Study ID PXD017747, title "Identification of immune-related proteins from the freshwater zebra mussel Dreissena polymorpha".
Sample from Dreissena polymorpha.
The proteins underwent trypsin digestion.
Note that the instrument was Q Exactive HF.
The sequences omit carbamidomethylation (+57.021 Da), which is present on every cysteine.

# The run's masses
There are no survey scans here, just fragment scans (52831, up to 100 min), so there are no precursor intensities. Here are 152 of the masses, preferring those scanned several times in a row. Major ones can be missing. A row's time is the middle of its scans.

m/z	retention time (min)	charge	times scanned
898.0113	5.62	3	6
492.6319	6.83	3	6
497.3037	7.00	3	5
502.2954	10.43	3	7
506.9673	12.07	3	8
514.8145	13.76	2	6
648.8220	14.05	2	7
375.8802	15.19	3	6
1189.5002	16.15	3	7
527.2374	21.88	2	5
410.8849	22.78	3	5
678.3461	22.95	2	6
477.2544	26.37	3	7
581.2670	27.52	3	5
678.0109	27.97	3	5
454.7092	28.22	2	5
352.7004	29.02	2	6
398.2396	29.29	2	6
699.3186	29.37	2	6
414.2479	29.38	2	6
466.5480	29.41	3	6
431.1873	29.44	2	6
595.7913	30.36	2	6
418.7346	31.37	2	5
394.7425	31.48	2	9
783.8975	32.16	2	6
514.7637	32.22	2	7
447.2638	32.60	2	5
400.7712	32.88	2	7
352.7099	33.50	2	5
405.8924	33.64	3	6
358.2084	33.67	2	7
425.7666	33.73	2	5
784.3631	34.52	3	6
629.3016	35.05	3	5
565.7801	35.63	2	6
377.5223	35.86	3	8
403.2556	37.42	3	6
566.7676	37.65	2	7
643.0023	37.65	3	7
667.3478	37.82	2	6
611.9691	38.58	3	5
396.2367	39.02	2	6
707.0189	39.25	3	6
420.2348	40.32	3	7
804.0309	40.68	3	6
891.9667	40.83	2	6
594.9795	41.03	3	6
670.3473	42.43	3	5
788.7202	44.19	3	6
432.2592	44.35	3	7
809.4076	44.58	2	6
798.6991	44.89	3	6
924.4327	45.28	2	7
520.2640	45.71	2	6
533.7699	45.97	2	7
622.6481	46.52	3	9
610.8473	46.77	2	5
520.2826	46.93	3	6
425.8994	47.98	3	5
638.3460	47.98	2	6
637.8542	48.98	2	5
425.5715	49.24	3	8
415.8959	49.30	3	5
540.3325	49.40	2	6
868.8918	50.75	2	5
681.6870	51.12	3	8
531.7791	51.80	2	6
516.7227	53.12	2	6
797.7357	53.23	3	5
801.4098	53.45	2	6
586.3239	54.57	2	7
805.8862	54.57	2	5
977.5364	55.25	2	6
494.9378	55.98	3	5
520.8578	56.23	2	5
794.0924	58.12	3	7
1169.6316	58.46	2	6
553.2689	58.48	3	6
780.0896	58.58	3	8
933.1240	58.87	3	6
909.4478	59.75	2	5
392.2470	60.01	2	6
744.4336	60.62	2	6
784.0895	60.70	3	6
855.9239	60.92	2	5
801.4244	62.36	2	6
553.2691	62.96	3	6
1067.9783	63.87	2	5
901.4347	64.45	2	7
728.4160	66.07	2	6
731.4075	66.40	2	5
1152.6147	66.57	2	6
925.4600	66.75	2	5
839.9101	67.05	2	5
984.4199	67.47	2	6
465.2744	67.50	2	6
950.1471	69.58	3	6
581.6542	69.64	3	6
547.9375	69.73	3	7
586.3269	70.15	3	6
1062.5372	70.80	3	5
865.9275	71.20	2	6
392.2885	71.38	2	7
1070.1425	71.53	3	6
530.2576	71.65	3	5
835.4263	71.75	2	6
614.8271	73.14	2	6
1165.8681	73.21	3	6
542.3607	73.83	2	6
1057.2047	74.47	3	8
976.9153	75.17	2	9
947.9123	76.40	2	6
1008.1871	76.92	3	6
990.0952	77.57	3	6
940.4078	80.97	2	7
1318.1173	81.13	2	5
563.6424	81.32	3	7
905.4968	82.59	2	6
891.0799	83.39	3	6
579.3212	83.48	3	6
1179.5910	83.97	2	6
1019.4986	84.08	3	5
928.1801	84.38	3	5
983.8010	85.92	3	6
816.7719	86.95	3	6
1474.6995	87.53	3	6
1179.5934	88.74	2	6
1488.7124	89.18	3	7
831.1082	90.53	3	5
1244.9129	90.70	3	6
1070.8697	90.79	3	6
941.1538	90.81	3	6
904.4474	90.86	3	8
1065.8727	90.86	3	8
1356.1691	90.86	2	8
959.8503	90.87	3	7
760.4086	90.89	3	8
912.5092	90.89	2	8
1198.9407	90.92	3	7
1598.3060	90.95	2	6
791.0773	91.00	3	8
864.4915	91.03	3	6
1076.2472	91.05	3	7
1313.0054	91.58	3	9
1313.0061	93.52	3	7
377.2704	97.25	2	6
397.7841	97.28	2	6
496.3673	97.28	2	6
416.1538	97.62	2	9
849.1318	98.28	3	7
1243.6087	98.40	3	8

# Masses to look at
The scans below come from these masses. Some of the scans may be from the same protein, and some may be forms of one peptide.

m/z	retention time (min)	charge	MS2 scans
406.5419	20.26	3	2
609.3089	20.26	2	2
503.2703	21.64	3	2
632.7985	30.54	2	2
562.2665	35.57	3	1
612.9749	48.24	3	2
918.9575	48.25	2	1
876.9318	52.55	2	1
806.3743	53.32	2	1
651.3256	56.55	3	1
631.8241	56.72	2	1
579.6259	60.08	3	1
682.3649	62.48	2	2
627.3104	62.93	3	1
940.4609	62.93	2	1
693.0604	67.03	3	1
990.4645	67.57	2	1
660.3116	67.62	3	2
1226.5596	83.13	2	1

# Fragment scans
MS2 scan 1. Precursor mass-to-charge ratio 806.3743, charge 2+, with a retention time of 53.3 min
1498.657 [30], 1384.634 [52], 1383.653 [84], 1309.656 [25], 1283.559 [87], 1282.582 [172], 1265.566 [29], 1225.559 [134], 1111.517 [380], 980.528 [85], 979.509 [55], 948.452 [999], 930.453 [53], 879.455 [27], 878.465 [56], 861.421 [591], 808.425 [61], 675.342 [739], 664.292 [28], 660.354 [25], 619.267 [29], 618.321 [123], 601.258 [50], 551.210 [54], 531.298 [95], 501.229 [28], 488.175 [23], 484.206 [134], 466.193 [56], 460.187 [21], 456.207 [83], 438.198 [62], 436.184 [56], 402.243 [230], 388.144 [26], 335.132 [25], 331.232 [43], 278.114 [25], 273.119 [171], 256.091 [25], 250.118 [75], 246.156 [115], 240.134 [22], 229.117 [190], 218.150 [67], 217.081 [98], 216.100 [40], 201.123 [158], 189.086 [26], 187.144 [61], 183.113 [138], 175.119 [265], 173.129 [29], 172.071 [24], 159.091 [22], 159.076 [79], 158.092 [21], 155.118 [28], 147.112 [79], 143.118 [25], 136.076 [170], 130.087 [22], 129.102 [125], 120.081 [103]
Peak assignments:
| m/z | ion |
|---|---|
| 175.119 | y1 |
| 246.156 | y2 |
| 402.243 | y4 |
| 618.321 | y6 |
| 675.342 | y7 |
| 861.421 | y8 |
| 948.452 | y9 |
| 1111.517 | y10 |
| 1225.559 | y11 |
| 1282.582 | y12 |
| 1498.657 | y14 |
| 229.117 | b2 |
| 501.229 | b5 |
| 664.292 | b6 |
| 158.092 | y1-NH3 |
| 1265.566 | y12-NH3 |
| 484.206 | b5-NH3 |
| 201.123 | a2 |
| 159.076 | int(TG) |
| 172.071 | int(GN) |
| 189.086 | int(DT-CO) |
| 217.081 | int(DT) |
| 250.118 | int(NY-CO) |
| 273.119 | int(TGN) |
| 278.114 | int(NY) |
| 335.132 | int(GNY) |
| 388.144 | int(DTGN) |
| 436.184 | int(TGNY) |
| 136.076 | imm(Y) |
| 159.091 | imm(W) |
Peptide: LDTGNYSWGSEGVAR (prob. 0.99)
Protein: 40S ribosomal protein S8 (DPMN_156012, A0A9D4FUT1)

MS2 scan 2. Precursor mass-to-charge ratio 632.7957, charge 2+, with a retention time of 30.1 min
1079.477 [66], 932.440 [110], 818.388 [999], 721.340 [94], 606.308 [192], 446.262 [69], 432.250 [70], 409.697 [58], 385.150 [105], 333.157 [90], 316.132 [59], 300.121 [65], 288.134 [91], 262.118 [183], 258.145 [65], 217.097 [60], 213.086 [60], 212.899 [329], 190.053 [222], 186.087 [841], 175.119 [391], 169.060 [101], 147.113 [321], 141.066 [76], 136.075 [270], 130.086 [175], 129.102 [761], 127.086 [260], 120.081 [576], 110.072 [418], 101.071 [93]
Peak assignments:
| m/z | ion |
|---|---|
| 147.113 | y1 |
| 432.250 | y4 |
| 606.308 | y6 |
| 721.340 | y7 |
| 818.388 | y8 |
| 409.697 | y8²⁺ |
| 932.440 | y9 |
| 186.087 | b2 |
| 333.157 | b3 |
| 129.102 | y1-H2O |
| 130.086 | y1-NH3 |
| 258.145 | y2-H2O |
| 169.060 | b2-NH3 |
| 316.132 | b3-NH3 |
| 213.086 | int(PD) |
| 262.118 | int(NF) |
| 300.121 | int(PDS) |
| 120.081 | imm(F) |
Peptide: ANFNPDSSGVEK (prob. 0.99)
Protein: Thiaminase-2/PQQC domain-containing protein (DPMN_120803, A0A9D4GP05)

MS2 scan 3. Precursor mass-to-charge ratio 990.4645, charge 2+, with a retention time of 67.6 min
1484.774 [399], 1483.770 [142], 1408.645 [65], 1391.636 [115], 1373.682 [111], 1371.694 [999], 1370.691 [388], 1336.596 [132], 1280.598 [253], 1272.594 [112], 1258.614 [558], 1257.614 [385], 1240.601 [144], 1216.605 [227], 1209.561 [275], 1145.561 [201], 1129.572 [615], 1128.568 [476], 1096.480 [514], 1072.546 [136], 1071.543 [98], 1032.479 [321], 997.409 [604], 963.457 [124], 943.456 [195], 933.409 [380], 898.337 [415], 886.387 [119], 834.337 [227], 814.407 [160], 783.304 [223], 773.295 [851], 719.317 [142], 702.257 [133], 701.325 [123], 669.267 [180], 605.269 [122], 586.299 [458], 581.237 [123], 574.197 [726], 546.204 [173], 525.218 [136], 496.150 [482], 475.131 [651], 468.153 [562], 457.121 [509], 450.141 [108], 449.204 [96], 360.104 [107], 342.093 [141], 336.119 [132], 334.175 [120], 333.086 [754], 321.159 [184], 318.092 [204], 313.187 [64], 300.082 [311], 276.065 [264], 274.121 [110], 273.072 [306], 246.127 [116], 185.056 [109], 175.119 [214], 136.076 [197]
Peak assignments:
| m/z | ion |
|---|---|
| 175.119 | y1 |
| 586.299 | y4 |
| 701.325 | y5 |
| 814.407 | y6 |
| 943.456 | y7 |
| 1071.543 | y8 |
| 1128.568 | y9 |
| 1257.614 | y10 |
| 1370.691 | y11 |
| 1483.770 | y12 |
| 276.065 | b2 |
| 333.086 | b3 |
| 496.150 | b4 |
| 468.153 | a4 |
| 334.175 | int(GYI) |
| 336.119 | int(DGY) |
| 449.204 | int(DGYI) |
| 136.076 | imm(Y) |
| 1072.546 | y8 13C |
| 1129.572 | y9 13C |
| 1258.614 | y10 13C |
| 1371.694 | y11 13C |
| 1484.774 | y12 13C |
Peptide: CDGYILEGKELDFYTR via the M+1 peak (prob. 0.99)
Protein: 40S ribosomal protein S8 (DPMN_156012, A0A9D4FUT1)

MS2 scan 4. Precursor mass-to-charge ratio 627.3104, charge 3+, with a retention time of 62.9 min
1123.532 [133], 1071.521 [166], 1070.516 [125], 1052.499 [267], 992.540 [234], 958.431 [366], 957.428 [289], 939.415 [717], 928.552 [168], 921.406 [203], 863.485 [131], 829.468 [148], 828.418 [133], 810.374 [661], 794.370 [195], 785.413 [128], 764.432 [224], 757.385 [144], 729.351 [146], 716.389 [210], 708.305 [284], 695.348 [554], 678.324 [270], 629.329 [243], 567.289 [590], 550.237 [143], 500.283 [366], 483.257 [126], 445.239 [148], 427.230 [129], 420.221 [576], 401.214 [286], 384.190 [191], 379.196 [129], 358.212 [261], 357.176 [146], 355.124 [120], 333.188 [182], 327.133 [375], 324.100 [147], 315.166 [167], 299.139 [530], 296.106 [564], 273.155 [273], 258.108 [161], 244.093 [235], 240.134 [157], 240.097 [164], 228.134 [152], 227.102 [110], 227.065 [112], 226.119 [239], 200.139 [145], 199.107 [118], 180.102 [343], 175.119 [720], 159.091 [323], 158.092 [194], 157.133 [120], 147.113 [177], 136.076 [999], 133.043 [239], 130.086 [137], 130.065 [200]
Peak assignments:
| m/z | ion |
|---|---|
| 175.119 | y1 |
| 333.188 | y3 |
| 420.221 | y4 |
| 567.289 | y5 |
| 695.348 | y6 |
| 810.374 | y7 |
| 939.415 | y8 |
| 1052.499 | y9 |
| 1123.532 | y10 |
| 273.155 | b2 |
| 401.214 | b3 |
| 500.283 | b4 |
| 629.329 | b5 |
| 315.166 | b5²⁺ |
| 757.385 | b6 |
| 379.196 | b6²⁺ |
| 828.418 | b7 |
| 158.092 | y1-NH3 |
| 678.324 | y6-NH3 |
| 921.406 | y8-H2O |
| 384.190 | b3-NH3 |
| 483.257 | b4-NH3 |
| 200.139 | int(QV-CO) |
| 228.134 | int(QV) |
| 240.097 | int(EQ-H2O) |
| 244.093 | int(DQ) |
| 258.108 | int(EQ) |
| 357.176 | int(QVE) |
Peptide: [+43.0058]-TKQVEQALEDQFSTGR (prob. 0.65); else TK[+43.0058]QVEQALEDQFSTGR (prob. 0.25)
These differ only in where the modification sits.
Protein: 40S ribosomal protein S8 (DPMN_156012, A0A9D4FUT1)

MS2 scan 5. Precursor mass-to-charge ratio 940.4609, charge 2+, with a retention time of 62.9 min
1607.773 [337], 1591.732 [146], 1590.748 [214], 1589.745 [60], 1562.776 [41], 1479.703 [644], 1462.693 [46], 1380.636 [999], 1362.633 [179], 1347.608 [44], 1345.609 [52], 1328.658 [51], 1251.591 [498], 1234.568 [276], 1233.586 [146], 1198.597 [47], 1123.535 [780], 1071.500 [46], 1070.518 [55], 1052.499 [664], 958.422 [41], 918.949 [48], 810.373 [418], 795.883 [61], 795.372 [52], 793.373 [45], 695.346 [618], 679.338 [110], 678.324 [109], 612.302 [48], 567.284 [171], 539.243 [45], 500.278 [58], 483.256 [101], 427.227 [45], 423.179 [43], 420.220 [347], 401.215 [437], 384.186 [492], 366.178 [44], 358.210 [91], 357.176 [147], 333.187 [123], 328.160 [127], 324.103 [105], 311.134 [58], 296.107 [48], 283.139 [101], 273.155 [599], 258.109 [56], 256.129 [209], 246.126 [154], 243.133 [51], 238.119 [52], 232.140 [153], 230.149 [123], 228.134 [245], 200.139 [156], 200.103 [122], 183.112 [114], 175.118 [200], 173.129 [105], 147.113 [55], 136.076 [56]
Peak assignments:
| m/z | ion |
|---|---|
| 175.118 | y1 |
| 232.140 | y2 |
| 333.187 | y3 |
| 420.220 | y4 |
| 567.284 | y5 |
| 695.346 | y6 |
| 810.373 | y7 |
| 1052.499 | y9 |
| 1123.535 | y10 |
| 1251.591 | y11 |
| 1380.636 | y12 |
| 1479.703 | y13 |
| 1607.773 | y14 |
| 273.155 | b2 |
| 401.215 | b3 |
| 500.278 | b4 |
| 678.324 | y6-NH3 |
| 1233.586 | y11-H2O |
| 1234.568 | y11-NH3 |
| 1362.633 | y12-H2O |
| 1589.745 | y14-H2O |
| 1590.748 | y14-NH3 |
| 795.372 | y14-H2O²⁺ |
| 256.129 | b2-NH3 |
| 384.186 | b3-NH3 |
| 483.256 | b4-NH3 |
| 612.302 | b5-NH3 |
| 200.103 | int(QA) |
| 200.139 | int(QV-CO) |
| 228.134 | int(QV) |
| 243.133 | int(LE) |
| 258.109 | int(EQ) |
| 357.176 | int(QVE) |
Peptide: TK[+43.0058]QVEQALEDQFSTGR (prob. 0.85)
Protein: 40S ribosomal protein S8 (DPMN_156012, A0A9D4FUT1)

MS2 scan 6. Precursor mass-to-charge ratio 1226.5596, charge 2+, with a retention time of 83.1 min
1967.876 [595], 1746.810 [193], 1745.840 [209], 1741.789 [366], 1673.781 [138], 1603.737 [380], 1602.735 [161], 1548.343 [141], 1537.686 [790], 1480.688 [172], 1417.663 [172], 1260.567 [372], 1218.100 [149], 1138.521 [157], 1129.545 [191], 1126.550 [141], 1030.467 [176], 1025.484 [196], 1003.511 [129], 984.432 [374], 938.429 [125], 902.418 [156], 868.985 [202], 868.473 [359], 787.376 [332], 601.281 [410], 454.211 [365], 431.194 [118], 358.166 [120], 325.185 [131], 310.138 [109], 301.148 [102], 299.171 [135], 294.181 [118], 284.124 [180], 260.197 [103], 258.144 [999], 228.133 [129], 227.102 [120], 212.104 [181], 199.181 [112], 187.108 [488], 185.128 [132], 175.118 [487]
Peak assignments:
| m/z | ion |
|---|---|
| 294.181 | y2 |
| 454.211 | y3 |
| 601.281 | y4 |
| 787.376 | y6 |
| 902.418 | y7 |
| 1030.467 | y8 |
| 1129.545 | y9 |
| 1260.567 | y10 |
| 1480.688 | y12 |
| 1537.686 | y13 |
| 1741.789 | y15 |
| 1967.876 | y17 |
| 984.432 | y17²⁺ |
| 187.108 | b2 |
| 258.144 | b3 |
| 185.128 | int(AL) |
| 212.104 | int(NP) |
| 227.102 | int(PE) |
| 228.133 | int(LN) |
| 284.124 | int(PEG) |
| 299.171 | int(ALN) |
| 325.185 | int(LNP) |
| 431.194 | int(PEGF) |
Peptide: SVALNPEGFGGYMVQDSVFCFK (prob. 0.90)
Protein: Thiaminase-2/PQQC domain-containing protein (DPMN_120803, A0A9D4GP05)

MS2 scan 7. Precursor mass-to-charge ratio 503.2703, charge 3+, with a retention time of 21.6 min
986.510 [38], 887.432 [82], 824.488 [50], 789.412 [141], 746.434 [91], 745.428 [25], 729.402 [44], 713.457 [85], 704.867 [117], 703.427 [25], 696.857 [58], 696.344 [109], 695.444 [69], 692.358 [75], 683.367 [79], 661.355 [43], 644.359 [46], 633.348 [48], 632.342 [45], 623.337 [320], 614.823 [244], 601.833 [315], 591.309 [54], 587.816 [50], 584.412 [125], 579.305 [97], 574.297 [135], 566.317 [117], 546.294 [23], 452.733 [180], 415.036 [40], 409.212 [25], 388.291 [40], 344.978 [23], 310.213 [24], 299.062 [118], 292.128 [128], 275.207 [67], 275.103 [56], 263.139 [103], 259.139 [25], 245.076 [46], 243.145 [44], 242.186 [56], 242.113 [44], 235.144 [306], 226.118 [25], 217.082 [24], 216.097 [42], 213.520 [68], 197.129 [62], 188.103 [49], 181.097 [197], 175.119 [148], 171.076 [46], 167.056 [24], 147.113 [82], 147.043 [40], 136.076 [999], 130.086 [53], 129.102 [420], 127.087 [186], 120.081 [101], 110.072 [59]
Peak assignments:
| m/z | ion |
|---|---|
| 175.119 | y1 |
| 574.297 | y6 |
| 452.733 | y9²⁺ |
| 587.816 | y11²⁺ |
| 623.337 | y12²⁺ |
| 704.867 | y13²⁺ |
| 263.139 | b2 |
| 887.432 | y9-NH3 |
| 614.823 | y12-NH3²⁺ |
| 579.305 | b11-H2O²⁺ |
| 235.144 | a2 |
| 242.113 | int(PGS) |
| 243.145 | int(AK[+43.0058]) |
| 136.076 | imm(Y) |
Peptide: VYAK[+43.0058]VSSRPGSTGR (prob. 0.85)
Protein: 40S ribosomal protein S8 (DPMN_156012, A0A9D4FUT1)

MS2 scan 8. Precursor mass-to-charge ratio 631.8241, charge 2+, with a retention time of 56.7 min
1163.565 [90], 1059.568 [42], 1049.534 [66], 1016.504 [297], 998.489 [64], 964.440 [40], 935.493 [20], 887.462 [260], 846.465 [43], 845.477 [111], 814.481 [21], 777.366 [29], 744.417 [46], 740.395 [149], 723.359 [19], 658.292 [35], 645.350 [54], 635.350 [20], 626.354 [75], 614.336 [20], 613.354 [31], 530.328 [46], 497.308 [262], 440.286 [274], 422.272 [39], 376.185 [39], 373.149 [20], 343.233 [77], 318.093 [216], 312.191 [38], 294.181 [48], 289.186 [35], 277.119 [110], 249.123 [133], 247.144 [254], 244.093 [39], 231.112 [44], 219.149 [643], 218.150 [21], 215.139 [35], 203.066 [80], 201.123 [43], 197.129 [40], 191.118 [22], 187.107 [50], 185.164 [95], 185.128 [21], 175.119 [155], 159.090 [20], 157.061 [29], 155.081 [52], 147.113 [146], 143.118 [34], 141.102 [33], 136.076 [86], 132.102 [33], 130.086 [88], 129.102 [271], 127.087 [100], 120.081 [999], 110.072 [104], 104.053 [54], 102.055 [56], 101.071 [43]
Peak assignments:
| m/z | ion |
|---|---|
| 147.113 | y1 |
| 343.233 | y3 |
| 440.286 | y4 |
| 497.308 | y5 |
| 626.354 | y6 |
| 740.395 | y7 |
| 887.462 | y8 |
| 1016.504 | y9 |
| 1163.565 | y10 |
| 247.144 | b2 |
| 376.185 | b3 |
| 129.102 | y1-H2O |
| 130.086 | y1-NH3 |
| 998.489 | y9-H2O |
| 219.149 | a2 |
| 127.087 | int(GP-CO) |
| 155.081 | int(GP) |
| 197.129 | int(PV) |
| 244.093 | int(NE) |
| 249.123 | int(FE-CO) |
| 277.119 | int(FE) |
| 294.181 | int(PPV) |
| 102.055 | imm(E) |
| 120.081 | imm(F) |
Peptide: VFEFNEGPPVK (prob. 0.99)
Protein: Uncharacterized protein (DPMN_053177, A0A9D4CLM5)
Further peaks fit a co-eluting peptide: SDDVTVDAGLAAK (2+), giving b2 203.066, y2 218.150, y3 289.186, b3 318.093, y6 530.328, y9 845.477, y11 1059.568

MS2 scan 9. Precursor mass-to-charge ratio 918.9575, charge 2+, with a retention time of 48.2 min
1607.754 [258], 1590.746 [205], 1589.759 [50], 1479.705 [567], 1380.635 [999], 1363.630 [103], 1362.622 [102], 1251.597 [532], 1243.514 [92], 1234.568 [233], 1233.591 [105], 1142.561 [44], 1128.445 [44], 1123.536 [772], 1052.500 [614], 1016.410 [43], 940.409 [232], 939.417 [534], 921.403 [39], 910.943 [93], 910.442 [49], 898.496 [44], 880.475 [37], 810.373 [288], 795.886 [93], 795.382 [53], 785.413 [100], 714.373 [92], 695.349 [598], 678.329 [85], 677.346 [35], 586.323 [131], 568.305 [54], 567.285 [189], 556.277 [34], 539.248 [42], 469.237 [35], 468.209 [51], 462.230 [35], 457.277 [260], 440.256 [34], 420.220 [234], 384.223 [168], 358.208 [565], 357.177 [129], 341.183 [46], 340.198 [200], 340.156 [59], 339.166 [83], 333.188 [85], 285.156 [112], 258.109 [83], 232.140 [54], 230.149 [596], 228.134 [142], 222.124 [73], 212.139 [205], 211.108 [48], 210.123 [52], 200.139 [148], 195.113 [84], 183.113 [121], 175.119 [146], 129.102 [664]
Relative to scan 5, the neutral mass is about 43.01 Da lighter. Shared peaks include that scan's y6, y7, y9, y10, y11, y12, y13 and y14. Shifted by that mass: that scan's b2 to 230.149, b3 to 358.208, b4 to 457.277.
Peak assignments:
| m/z | ion |
|---|---|
| 175.119 | y1 |
| 232.140 | y2 |
| 333.188 | y3 |
| 420.220 | y4 |
| 567.285 | y5 |
| 695.349 | y6 |
| 810.373 | y7 |
| 939.417 | y8 |
| 1052.500 | y9 |
| 1123.536 | y10 |
| 1251.597 | y11 |
| 1380.635 | y12 |
| 1479.705 | y13 |
| 1607.754 | y14 |
| 230.149 | b2 |
| 358.208 | b3 |
| 457.277 | b4 |
| 586.323 | b5 |
| 714.373 | b6 |
| 785.413 | b7 |
| 898.496 | b8 |
| 1142.561 | b10 |
| 921.403 | y8-H2O |
| 1233.591 | y11-H2O |
| 1234.568 | y11-NH3 |
| 1362.622 | y12-H2O |
| 1589.759 | y14-H2O |
| 1590.746 | y14-NH3 |
| 795.382 | y14-H2O²⁺ |
| 212.139 | b2-H2O |
| 340.198 | b3-H2O |
| 341.183 | b3-NH3 |
| 568.305 | b5-H2O |
| 910.442 | precursor-NH3²⁺ |
| 200.139 | int(QV-CO) |
| 228.134 | int(QV) |
| 258.109 | int(EQ) |
| 339.166 | int(QVE-H2O) |
| 357.177 | int(QVE) |
| 795.886 | y14-H2O²⁺ 13C |
| 910.943 | precursor-NH3²⁺ 13C |
| 1363.630 | y12-H2O 13C |
Peptide: TKQVEQALEDQFSTGR (prob. 0.99)
Protein: 40S ribosomal protein S8 (DPMN_156012, A0A9D4FUT1)

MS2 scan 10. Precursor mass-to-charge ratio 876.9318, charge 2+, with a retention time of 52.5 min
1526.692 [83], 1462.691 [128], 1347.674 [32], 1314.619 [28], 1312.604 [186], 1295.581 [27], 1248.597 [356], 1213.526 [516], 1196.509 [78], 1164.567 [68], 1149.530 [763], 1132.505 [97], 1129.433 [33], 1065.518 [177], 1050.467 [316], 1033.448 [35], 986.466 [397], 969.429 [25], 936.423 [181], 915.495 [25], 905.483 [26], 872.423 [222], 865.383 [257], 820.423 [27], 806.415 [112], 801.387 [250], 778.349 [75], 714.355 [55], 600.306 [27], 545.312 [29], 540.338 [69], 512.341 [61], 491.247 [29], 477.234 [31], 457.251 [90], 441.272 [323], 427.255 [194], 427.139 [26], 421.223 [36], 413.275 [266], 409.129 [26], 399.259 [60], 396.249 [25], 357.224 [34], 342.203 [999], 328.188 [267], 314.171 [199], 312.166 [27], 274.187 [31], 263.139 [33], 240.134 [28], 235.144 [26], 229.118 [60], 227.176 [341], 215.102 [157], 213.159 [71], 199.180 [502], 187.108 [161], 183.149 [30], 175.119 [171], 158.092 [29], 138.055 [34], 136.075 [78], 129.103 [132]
Peak assignments:
| m/z | ion |
|---|---|
| 175.119 | y1 |
| 274.187 | y2 |
| 421.223 | y3 |
| 778.349 | y6 |
| 865.383 | y7 |
| 936.423 | y8 |
| 1050.467 | y9 |
| 1213.526 | y10 |
| 1312.604 | y11 |
| 1526.692 | y13 |
| 227.176 | b2 |
| 342.203 | b3 |
| 441.272 | b4 |
| 540.338 | b5 |
| 158.092 | y1-NH3 |
| 357.224 | y3-CH4SO |
| 600.306 | y5-CH4SO |
| 714.355 | y6-CH4SO |
| 801.387 | y7-CH4SO |
| 872.423 | y8-CH4SO |
| 986.466 | y9-CH4SO |
| 1033.448 | y9-NH3 |
| 1149.530 | y10-CH4SO |
| 1196.509 | y10-NH3 |
| 1248.597 | y11-CH4SO |
| 1295.581 | y11-NH3 |
| 1347.674 | y12-CH4SO |
| 1462.691 | y13-CH4SO |
| 199.180 | a2 |
| 413.275 | a4 |
| 512.341 | a5 |
| 187.108 | int(DV-CO) |
| 215.102 | int(DV) |
| 229.118 | int(ID) |
| 235.144 | int(VY-CO) |
| 263.139 | int(VY) |
| 314.171 | int(DVV) |
| 328.188 | int(IDV) |
| 427.255 | int(IDVV) |
| 477.234 | int(DVVY) |
| 136.075 | imm(Y) |
Peptide: IIDVVYNASNNEM[+15.9949]VR (prob. 0.99)
Protein: 40S ribosomal protein S8 (DPMN_156012, A0A9D4FUT1)

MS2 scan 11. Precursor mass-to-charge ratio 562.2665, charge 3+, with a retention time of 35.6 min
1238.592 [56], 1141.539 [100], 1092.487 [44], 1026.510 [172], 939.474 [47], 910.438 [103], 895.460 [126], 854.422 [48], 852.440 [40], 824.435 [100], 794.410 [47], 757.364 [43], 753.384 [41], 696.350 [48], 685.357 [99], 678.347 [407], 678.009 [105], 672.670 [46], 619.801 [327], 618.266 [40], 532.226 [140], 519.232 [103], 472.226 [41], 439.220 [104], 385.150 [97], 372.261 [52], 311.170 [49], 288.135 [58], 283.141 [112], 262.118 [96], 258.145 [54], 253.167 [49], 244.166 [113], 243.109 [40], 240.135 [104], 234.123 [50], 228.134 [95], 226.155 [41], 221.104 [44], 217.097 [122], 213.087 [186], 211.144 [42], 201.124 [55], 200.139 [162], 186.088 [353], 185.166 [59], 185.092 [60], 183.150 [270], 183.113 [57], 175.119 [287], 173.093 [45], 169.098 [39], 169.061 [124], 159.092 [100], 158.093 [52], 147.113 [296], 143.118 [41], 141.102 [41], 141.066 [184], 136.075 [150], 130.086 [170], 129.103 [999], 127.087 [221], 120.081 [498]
Compared with scan 2, this peptide measures about 420.20 Da heavier. Recurring here: that scan's b2 and y1. Shifted by that mass, divided by the ion's charge: that scan's y4 to 852.440 (y7 here), y6 to 1026.510 (y9 here), y7 to 1141.539 (y10 here), y8 to 1238.592 (y11 here), y8²⁺ to 619.801 (y11²⁺ here).
Peak assignments:
| m/z | ion |
|---|---|
| 147.113 | y1 |
| 439.220 | y3 |
| 852.440 | y7 |
| 939.474 | y8 |
| 1026.510 | y9 |
| 1141.539 | y10 |
| 1238.592 | y11 |
| 619.801 | y11²⁺ |
| 186.088 | b2 |
| 129.103 | y1-H2O |
| 130.086 | y1-NH3 |
| 258.145 | y2-H2O |
| 678.347 | y5-H2O |
| 169.061 | b2-NH3 |
| 158.093 | a2 |
| 120.081 | imm(F) |
| 136.075 | imm(Y) |
Peptide: ANFNPDSSGVEKYEK (prob. 0.99)
Protein: Thiaminase-2/PQQC domain-containing protein (DPMN_120803, A0A9D4GP05)

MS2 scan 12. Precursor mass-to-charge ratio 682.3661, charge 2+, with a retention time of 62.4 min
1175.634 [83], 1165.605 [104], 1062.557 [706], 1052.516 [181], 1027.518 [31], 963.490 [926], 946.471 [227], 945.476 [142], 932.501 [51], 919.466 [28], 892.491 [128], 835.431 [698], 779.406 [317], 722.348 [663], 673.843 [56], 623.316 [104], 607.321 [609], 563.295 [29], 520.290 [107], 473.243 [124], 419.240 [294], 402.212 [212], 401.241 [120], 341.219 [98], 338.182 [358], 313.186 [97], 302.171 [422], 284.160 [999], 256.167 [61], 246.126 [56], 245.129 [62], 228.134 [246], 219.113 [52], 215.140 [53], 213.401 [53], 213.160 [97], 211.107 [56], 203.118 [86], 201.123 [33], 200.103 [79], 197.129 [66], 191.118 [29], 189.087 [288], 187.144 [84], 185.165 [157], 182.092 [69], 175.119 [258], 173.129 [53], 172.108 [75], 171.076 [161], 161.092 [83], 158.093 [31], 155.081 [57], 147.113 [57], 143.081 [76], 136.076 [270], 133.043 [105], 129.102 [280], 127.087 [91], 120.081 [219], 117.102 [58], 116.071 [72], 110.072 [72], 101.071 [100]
Peak assignments:
| m/z | ion |
|---|---|
| 175.119 | y1 |
| 419.240 | y3 |
| 520.290 | y4 |
| 607.321 | y5 |
| 722.348 | y6 |
| 835.431 | y7 |
| 963.490 | y8 |
| 1062.557 | y9 |
| 1175.634 | y10 |
| 189.087 | b2 |
| 302.171 | b3 |
| 401.241 | b4 |
| 158.093 | y1-NH3 |
| 402.212 | y3-NH3 |
| 946.471 | y8-NH3 |
| 473.243 | y8-H2O²⁺ |
| 171.076 | b2-H2O |
| 284.160 | b3-H2O |
| 161.092 | a2 |
| 185.165 | int(IV-CO) |
| 187.144 | int(TI-CO) |
| 197.129 | int(TI-H2O) |
| 213.160 | int(IV) |
| 215.140 | int(TI) |
| 228.134 | int(VQ) |
| 245.129 | int(PF) |
| 341.219 | int(IVQ) |
| 101.071 | imm(Q) |
| 120.081 | imm(F) |
Peptide: STIVQIDSTPFR (prob. 0.99)
Protein: 40S ribosomal protein S8 (DPMN_156012, A0A9D4FUT1)
Further peaks fit a co-eluting peptide: QALCIGVAVDYR (2+), giving b2 200.103, b3 313.186, y2 338.182, y5 623.316, y7 779.406, y8 892.491, b10 1027.518, y9 1052.516, y10 1165.605

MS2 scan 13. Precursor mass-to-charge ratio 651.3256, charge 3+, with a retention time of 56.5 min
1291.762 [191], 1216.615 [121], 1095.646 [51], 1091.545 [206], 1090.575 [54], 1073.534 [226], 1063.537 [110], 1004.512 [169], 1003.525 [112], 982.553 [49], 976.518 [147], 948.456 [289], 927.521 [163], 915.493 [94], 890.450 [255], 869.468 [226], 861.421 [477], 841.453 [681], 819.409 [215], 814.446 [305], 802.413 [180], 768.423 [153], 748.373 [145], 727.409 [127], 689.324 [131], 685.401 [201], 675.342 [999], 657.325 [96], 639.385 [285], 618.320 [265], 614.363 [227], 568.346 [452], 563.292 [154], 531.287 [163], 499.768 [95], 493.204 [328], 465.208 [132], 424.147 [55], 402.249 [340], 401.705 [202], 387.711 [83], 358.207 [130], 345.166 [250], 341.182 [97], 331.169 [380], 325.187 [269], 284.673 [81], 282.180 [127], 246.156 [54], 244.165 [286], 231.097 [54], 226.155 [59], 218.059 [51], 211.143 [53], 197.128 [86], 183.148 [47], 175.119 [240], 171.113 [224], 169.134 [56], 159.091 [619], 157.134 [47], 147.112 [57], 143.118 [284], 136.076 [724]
Against scan 1, this peptide measures about 340.22 Da heavier. Recurring here: scan 1's y1, y2, y4, y6, y7, y8 and y9. Shifted by that mass: scan 1's b5 to 841.453 (b8 here), b6 to 1004.512 (b9 here).
Peak assignments:
| m/z | ion |
|---|---|
| 175.119 | y1 |
| 246.156 | y2 |
| 402.249 | y4 |
| 531.287 | y5 |
| 618.320 | y6 |
| 675.342 | y7 |
| 861.421 | y8 |
| 948.456 | y9 |
| 727.409 | b7 |
| 841.453 | b8 |
| 1004.512 | b9 |
| 1091.545 | b10 |
| 657.325 | y7-H2O |
| 1073.534 | b10-H2O |
| 157.134 | a2 |
| 976.518 | a9 |
| 136.076 | imm(Y) |
| 159.091 | imm(W) |
Peptide: ALRLDTGNYSWGSEGVAR (prob. 0.99)
Protein: 40S ribosomal protein S8 (DPMN_156012, A0A9D4FUT1)
Further peaks fit a co-eluting peptide: VAPEEHPVLLTEAPLNPK (3+), giving y1 147.112, b2 171.113, y2 244.165, y3 358.207, y5 568.346, y6 639.385, y7 768.423, y8 869.468, y9 982.553, y10 1095.646, y12 1291.762

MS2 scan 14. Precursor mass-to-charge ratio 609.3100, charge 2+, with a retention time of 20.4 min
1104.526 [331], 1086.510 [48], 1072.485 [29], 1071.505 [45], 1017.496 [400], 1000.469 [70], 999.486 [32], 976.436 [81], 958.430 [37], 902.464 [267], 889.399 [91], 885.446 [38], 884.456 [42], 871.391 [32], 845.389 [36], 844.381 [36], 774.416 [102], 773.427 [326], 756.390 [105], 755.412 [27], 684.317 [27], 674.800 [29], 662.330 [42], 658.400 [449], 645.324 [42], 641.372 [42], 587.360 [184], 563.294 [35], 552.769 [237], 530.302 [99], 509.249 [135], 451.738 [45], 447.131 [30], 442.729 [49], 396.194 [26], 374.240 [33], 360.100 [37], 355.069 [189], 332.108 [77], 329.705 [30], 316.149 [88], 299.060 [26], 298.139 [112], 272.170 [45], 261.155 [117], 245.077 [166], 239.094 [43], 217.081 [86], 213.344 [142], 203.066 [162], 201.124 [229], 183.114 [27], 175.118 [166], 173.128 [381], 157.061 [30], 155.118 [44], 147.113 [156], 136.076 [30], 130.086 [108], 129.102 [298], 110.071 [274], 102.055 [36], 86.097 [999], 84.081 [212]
Peak assignments:
| m/z | ion |
|---|---|
| 147.113 | y1 |
| 261.155 | y2 |
| 374.240 | y3 |
| 587.360 | y5 |
| 658.400 | y6 |
| 329.705 | y6²⁺ |
| 773.427 | y7 |
| 902.464 | y8 |
| 451.738 | y8²⁺ |
| 1017.496 | y9 |
| 509.249 | y9²⁺ |
| 1104.526 | y10 |
| 552.769 | y10²⁺ |
| 201.124 | b2 |
| 316.149 | b3 |
| 844.381 | b8 |
| 1071.505 | b10 |
| 129.102 | y1-H2O |
| 130.086 | y1-NH3 |
| 641.372 | y6-NH3 |
| 755.412 | y7-H2O |
| 756.390 | y7-NH3 |
| 884.456 | y8-H2O |
| 885.446 | y8-NH3 |
| 442.729 | y8-H2O²⁺ |
| 999.486 | y9-H2O |
| 1000.469 | y9-NH3 |
| 1086.510 | y10-H2O |
| 183.114 | b2-H2O |
| 298.139 | b3-H2O |
| 173.128 | a2 |
| 203.066 | int(SD) |
| 217.081 | int(DE-CO) |
| 245.077 | int(DE) |
| 332.108 | int(SDE) |
| 84.081 | imm(K-NH3) |
| 86.097 | imm(L/I) |
| 102.055 | imm(E) |
| 845.389 | b8 13C |
Peptide: LSDEDAGRLNK (prob. 0.99)
Protein: 40S ribosomal protein S8 (DPMN_156012, A0A9D4FUT1)

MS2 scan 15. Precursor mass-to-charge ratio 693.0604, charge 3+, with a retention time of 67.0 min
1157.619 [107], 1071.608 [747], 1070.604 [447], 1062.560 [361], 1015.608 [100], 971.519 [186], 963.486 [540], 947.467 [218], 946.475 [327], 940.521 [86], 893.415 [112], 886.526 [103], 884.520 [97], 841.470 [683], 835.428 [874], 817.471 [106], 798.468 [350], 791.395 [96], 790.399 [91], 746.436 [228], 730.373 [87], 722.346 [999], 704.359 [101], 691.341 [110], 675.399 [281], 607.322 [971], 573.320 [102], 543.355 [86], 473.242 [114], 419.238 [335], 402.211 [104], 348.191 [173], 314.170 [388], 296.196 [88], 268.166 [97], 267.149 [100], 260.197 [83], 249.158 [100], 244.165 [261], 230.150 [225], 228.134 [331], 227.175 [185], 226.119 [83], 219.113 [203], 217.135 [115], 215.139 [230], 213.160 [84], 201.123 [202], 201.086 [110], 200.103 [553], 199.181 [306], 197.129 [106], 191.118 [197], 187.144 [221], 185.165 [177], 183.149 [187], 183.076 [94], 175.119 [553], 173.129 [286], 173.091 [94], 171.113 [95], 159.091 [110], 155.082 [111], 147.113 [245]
Relative to scan 12, this peptide measures about 713.44 Da heavier. The peaks in common include scan 12's y1, y3, y5, y6, y7, y8 and y9. Moved by the same mass: scan 12's b3 to 1015.608 (b9 here).
Peak assignments:
| m/z | ion |
|---|---|
| 175.119 | y1 |
| 419.238 | y3 |
| 607.322 | y5 |
| 722.346 | y6 |
| 835.428 | y7 |
| 963.486 | y8 |
| 1062.560 | y9 |
| 230.150 | b2 |
| 543.355 | b5 |
| 1015.608 | b9 |
| 402.211 | y3-NH3 |
| 946.475 | y8-NH3 |
| 473.242 | y8-H2O²⁺ |
| 1157.619 | y10-H2O |
| 314.170 | b3-NH3 |
| 884.520 | b8-H2O |
Peptide: TKTLVK[+43.0058]STIVQIDSTPFR (prob. 0.90)
Protein: 40S ribosomal protein S8 (DPMN_156012, A0A9D4FUT1)

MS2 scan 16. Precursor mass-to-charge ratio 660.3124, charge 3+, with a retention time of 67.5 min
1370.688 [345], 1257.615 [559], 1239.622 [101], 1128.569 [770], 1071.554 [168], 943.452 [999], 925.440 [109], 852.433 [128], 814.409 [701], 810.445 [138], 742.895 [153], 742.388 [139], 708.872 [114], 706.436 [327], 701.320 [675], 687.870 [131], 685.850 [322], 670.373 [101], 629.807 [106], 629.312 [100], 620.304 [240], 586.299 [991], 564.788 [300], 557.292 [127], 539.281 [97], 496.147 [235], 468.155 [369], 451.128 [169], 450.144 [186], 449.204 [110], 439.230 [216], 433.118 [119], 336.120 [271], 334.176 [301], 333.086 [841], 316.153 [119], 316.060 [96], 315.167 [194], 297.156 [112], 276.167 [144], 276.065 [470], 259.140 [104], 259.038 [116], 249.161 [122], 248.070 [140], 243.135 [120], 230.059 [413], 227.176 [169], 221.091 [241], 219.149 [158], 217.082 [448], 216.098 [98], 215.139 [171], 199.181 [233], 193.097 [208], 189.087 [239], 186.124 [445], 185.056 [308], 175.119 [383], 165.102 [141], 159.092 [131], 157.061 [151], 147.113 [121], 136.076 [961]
Peak assignments:
| m/z | ion |
|---|---|
| 175.119 | y1 |
| 276.167 | y2 |
| 439.230 | y3 |
| 586.299 | y4 |
| 701.320 | y5 |
| 814.409 | y6 |
| 943.452 | y7 |
| 1071.554 | y8 |
| 1128.569 | y9 |
| 564.788 | y9²⁺ |
| 1257.615 | y10 |
| 629.312 | y10²⁺ |
| 1370.688 | y11 |
| 685.850 | y11²⁺ |
| 742.388 | y12²⁺ |
| 852.433 | y14²⁺ |
| 276.065 | b2 |
| 333.086 | b3 |
| 496.147 | b4 |
| 259.140 | y2-NH3 |
| 925.440 | y7-H2O |
| 620.304 | y10-H2O²⁺ |
| 248.070 | a2 |
| 468.155 | a4 |
| 186.124 | int(GK) |
| 193.097 | int(GY-CO) |
| 199.181 | int(IL-CO) |
| 215.139 | int(LE-CO) |
| 221.091 | int(GY) |
| 227.176 | int(IL) |
| 243.135 | int(LE) |
| 297.156 | int(EGK-H2O) |
| 315.167 | int(EGK) |
| 334.176 | int(GYI) |
| 336.120 | int(DGY) |
| 449.204 | int(DGYI) |
| 136.076 | imm(Y) |
| 742.895 | y12²⁺ 13C |
Peptide: CDGYILEGKELDFYTR (prob. 0.99)
Protein: 40S ribosomal protein S8 (DPMN_156012, A0A9D4FUT1)

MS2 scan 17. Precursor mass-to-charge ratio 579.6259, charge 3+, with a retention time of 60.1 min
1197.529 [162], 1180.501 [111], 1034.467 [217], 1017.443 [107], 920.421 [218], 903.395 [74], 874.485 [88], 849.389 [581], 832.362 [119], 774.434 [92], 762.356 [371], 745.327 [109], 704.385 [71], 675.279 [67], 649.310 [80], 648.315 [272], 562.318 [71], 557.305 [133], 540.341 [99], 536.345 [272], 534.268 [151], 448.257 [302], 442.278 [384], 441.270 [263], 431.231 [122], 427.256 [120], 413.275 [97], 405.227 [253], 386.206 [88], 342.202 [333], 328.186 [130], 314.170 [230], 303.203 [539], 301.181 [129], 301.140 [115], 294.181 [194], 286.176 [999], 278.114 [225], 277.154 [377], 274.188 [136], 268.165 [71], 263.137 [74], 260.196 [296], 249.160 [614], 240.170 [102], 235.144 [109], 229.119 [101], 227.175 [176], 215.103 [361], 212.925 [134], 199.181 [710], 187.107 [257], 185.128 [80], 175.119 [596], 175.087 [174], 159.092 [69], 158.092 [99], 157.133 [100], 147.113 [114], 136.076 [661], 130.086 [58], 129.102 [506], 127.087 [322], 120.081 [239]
Against scan 10, this peptide measures about 15.99 Da lighter. Shared peaks include scan 10's b2, b3, b4, b5, y1 and y2. Shifted by that mass: that scan's y3 to 405.227, y6 to 762.356, y7 to 849.389, y8 to 920.421, y9 to 1034.467.
Peak assignments:
| m/z | ion |
|---|---|
| 175.119 | y1 |
| 274.188 | y2 |
| 405.227 | y3 |
| 534.268 | y4 |
| 648.315 | y5 |
| 762.356 | y6 |
| 849.389 | y7 |
| 920.421 | y8 |
| 1034.467 | y9 |
| 1197.529 | y10 |
| 227.175 | b2 |
| 342.202 | b3 |
| 441.270 | b4 |
| 540.341 | b5 |
| 158.092 | y1-NH3 |
| 745.327 | y6-NH3 |
| 832.362 | y7-NH3 |
| 903.395 | y8-NH3 |
| 1017.443 | y9-NH3 |
| 1180.501 | y10-NH3 |
| 199.181 | a2 |
| 413.275 | a4 |
| 187.107 | int(DV-CO) |
| 215.103 | int(DV) |
| 229.119 | int(ID) |
| 235.144 | int(VY-CO) |
| 263.137 | int(VY) |
| 278.114 | int(YN) |
| 314.170 | int(DVV) |
| 328.186 | int(IDV) |
| 427.256 | int(IDVV) |
| 136.076 | imm(Y) |
Peptide: IIDVVYNASNNEMVR (prob. 0.99)
Protein: 40S ribosomal protein S8 (DPMN_156012, A0A9D4FUT1)

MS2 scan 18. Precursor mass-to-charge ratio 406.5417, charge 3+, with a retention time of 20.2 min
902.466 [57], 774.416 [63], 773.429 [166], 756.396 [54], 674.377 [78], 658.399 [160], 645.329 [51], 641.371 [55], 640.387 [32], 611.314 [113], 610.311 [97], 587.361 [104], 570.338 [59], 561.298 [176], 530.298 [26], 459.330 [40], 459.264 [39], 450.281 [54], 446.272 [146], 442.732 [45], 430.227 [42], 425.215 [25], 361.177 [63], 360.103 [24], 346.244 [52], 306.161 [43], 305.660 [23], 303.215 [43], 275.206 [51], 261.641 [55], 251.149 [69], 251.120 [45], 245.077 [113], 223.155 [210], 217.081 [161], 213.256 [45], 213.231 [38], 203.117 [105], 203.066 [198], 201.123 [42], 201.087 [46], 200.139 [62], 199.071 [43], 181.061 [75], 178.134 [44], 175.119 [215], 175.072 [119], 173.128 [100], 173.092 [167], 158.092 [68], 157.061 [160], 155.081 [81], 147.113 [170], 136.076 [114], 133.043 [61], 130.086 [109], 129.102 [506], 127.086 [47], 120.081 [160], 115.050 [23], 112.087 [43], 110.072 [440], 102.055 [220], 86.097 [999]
The same neutral mass as scan 14, in a different charge state and at about the same time. Recurring here: scan 14's b2, y1, y5, y6, y7 and y8.
Peak assignments:
| m/z | ion |
|---|---|
| 147.113 | y1 |
| 587.361 | y5 |
| 658.399 | y6 |
| 773.429 | y7 |
| 902.466 | y8 |
| 201.123 | b2 |
| 129.102 | y1-H2O |
| 130.086 | y1-NH3 |
| 570.338 | y5-NH3 |
| 641.371 | y6-NH3 |
| 756.396 | y7-NH3 |
| 442.732 | y8-H2O²⁺ |
| 173.128 | a2 |
| 360.103 | int(DED) |
| 86.097 | imm(L/I) |
| 102.055 | imm(E) |
| 112.087 | imm(R-NH3) |
Peptide: LSDEDAGRLNK (prob. 0.99)
Protein: 40S ribosomal protein S8 (DPMN_156012, A0A9D4FUT1)

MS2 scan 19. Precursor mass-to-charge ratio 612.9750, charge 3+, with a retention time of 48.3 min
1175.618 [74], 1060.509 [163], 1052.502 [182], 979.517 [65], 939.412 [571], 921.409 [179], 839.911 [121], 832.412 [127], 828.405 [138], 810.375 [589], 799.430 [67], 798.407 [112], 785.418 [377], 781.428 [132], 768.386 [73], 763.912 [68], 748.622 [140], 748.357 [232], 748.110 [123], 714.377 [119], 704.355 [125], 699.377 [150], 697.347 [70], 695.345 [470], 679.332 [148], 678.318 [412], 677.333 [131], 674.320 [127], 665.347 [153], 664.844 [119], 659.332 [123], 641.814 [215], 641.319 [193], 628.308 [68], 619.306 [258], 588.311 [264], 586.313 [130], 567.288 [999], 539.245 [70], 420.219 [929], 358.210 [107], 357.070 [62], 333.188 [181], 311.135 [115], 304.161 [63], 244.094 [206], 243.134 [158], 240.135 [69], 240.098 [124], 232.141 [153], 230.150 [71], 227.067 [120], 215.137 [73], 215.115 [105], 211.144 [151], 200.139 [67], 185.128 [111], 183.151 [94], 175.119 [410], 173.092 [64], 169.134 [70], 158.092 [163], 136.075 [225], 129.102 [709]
Same neutral mass as scan 9, in a different charge state and at about the same time. Shared peaks include scan 9's y2, y3, y4, y5, y6, y7, y8 and y9.
Peak assignments:
| m/z | ion |
|---|---|
| 175.119 | y1 |
| 232.141 | y2 |
| 333.188 | y3 |
| 420.219 | y4 |
| 567.288 | y5 |
| 695.345 | y6 |
| 810.375 | y7 |
| 939.412 | y8 |
| 1052.502 | y9 |
| 230.150 | b2 |
| 358.210 | b3 |
| 714.377 | b6 |
| 785.418 | b7 |
| 158.092 | y1-NH3 |
| 215.115 | y2-NH3 |
| 677.333 | y6-H2O |
| 678.318 | y6-NH3 |
| 921.409 | y8-H2O |
| 697.347 | b6-NH3 |
| 768.386 | b7-NH3 |
| 185.128 | int(AL) |
| 215.137 | int(LE-CO) |
| 243.134 | int(LE) |
| 244.094 | int(DQ) |
Peptide: TKQVEQALEDQFSTGR (prob. 0.98)
Protein: 40S ribosomal protein S8 (DPMN_156012, A0A9D4FUT1)

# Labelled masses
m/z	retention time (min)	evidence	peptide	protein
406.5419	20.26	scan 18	LSDEDAGRLNK	40S ribosomal protein S8 (A0A9D4FUT1)
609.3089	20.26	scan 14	LSDEDAGRLNK	40S ribosomal protein S8 (A0A9D4FUT1)
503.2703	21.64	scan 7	VYAK[+43.0058]VSSRPGSTGR	40S ribosomal protein S8 (A0A9D4FUT1)
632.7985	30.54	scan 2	ANFNPDSSGVEK	Thiaminase-2/PQQC domain-containing protein (A0A9D4GP05)
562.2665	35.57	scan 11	ANFNPDSSGVEKYEK	Thiaminase-2/PQQC domain-containing protein (A0A9D4GP05)
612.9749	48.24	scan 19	TKQVEQALEDQFSTGR	40S ribosomal protein S8 (A0A9D4FUT1)
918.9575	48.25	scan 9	TKQVEQALEDQFSTGR	40S ribosomal protein S8 (A0A9D4FUT1)
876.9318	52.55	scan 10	IIDVVYNASNNEM[+15.9949]VR	40S ribosomal protein S8 (A0A9D4FUT1)
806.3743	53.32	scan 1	LDTGNYSWGSEGVAR	40S ribosomal protein S8 (A0A9D4FUT1)
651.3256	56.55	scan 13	ALRLDTGNYSWGSEGVAR	40S ribosomal protein S8 (A0A9D4FUT1)
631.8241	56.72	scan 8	VFEFNEGPPVK	Uncharacterized protein (A0A9D4CLM5)
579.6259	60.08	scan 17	IIDVVYNASNNEMVR	40S ribosomal protein S8 (A0A9D4FUT1)
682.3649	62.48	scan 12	STIVQIDSTPFR	40S ribosomal protein S8 (A0A9D4FUT1)
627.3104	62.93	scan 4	[+43.0058]-TKQVEQALEDQFSTGR (site uncertain)	40S ribosomal protein S8 (A0A9D4FUT1)
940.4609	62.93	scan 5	TK[+43.0058]QVEQALEDQFSTGR	40S ribosomal protein S8 (A0A9D4FUT1)
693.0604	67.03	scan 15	TKTLVK[+43.0058]STIVQIDSTPFR	40S ribosomal protein S8 (A0A9D4FUT1)
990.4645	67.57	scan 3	CDGYILEGKELDFYTR via the M+1 peak	40S ribosomal protein S8 (A0A9D4FUT1)
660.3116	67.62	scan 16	CDGYILEGKELDFYTR	40S ribosomal protein S8 (A0A9D4FUT1)
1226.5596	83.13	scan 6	SVALNPEGFGGYMVQDSVFCFK	Thiaminase-2/PQQC domain-containing protein (A0A9D4GP05)

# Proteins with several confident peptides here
- Scans 1, 3, 4, 5, 7, 9, 10, 12, 13, 14, 15, 16, 17, 18 and 19: 9 peptides of 40S ribosomal protein S8 (DPMN_156012, A0A9D4FUT1). These scans cover residues 20-37, 41-73, 92-102 and 118-163 of its 171 residues.
- Scans 2, 6 and 11: 3 peptides of Thiaminase-2/PQQC domain-containing protein (DPMN_120803, A0A9D4GP05). These scans cover residues 61-82 and 188-202 of its 239 residues.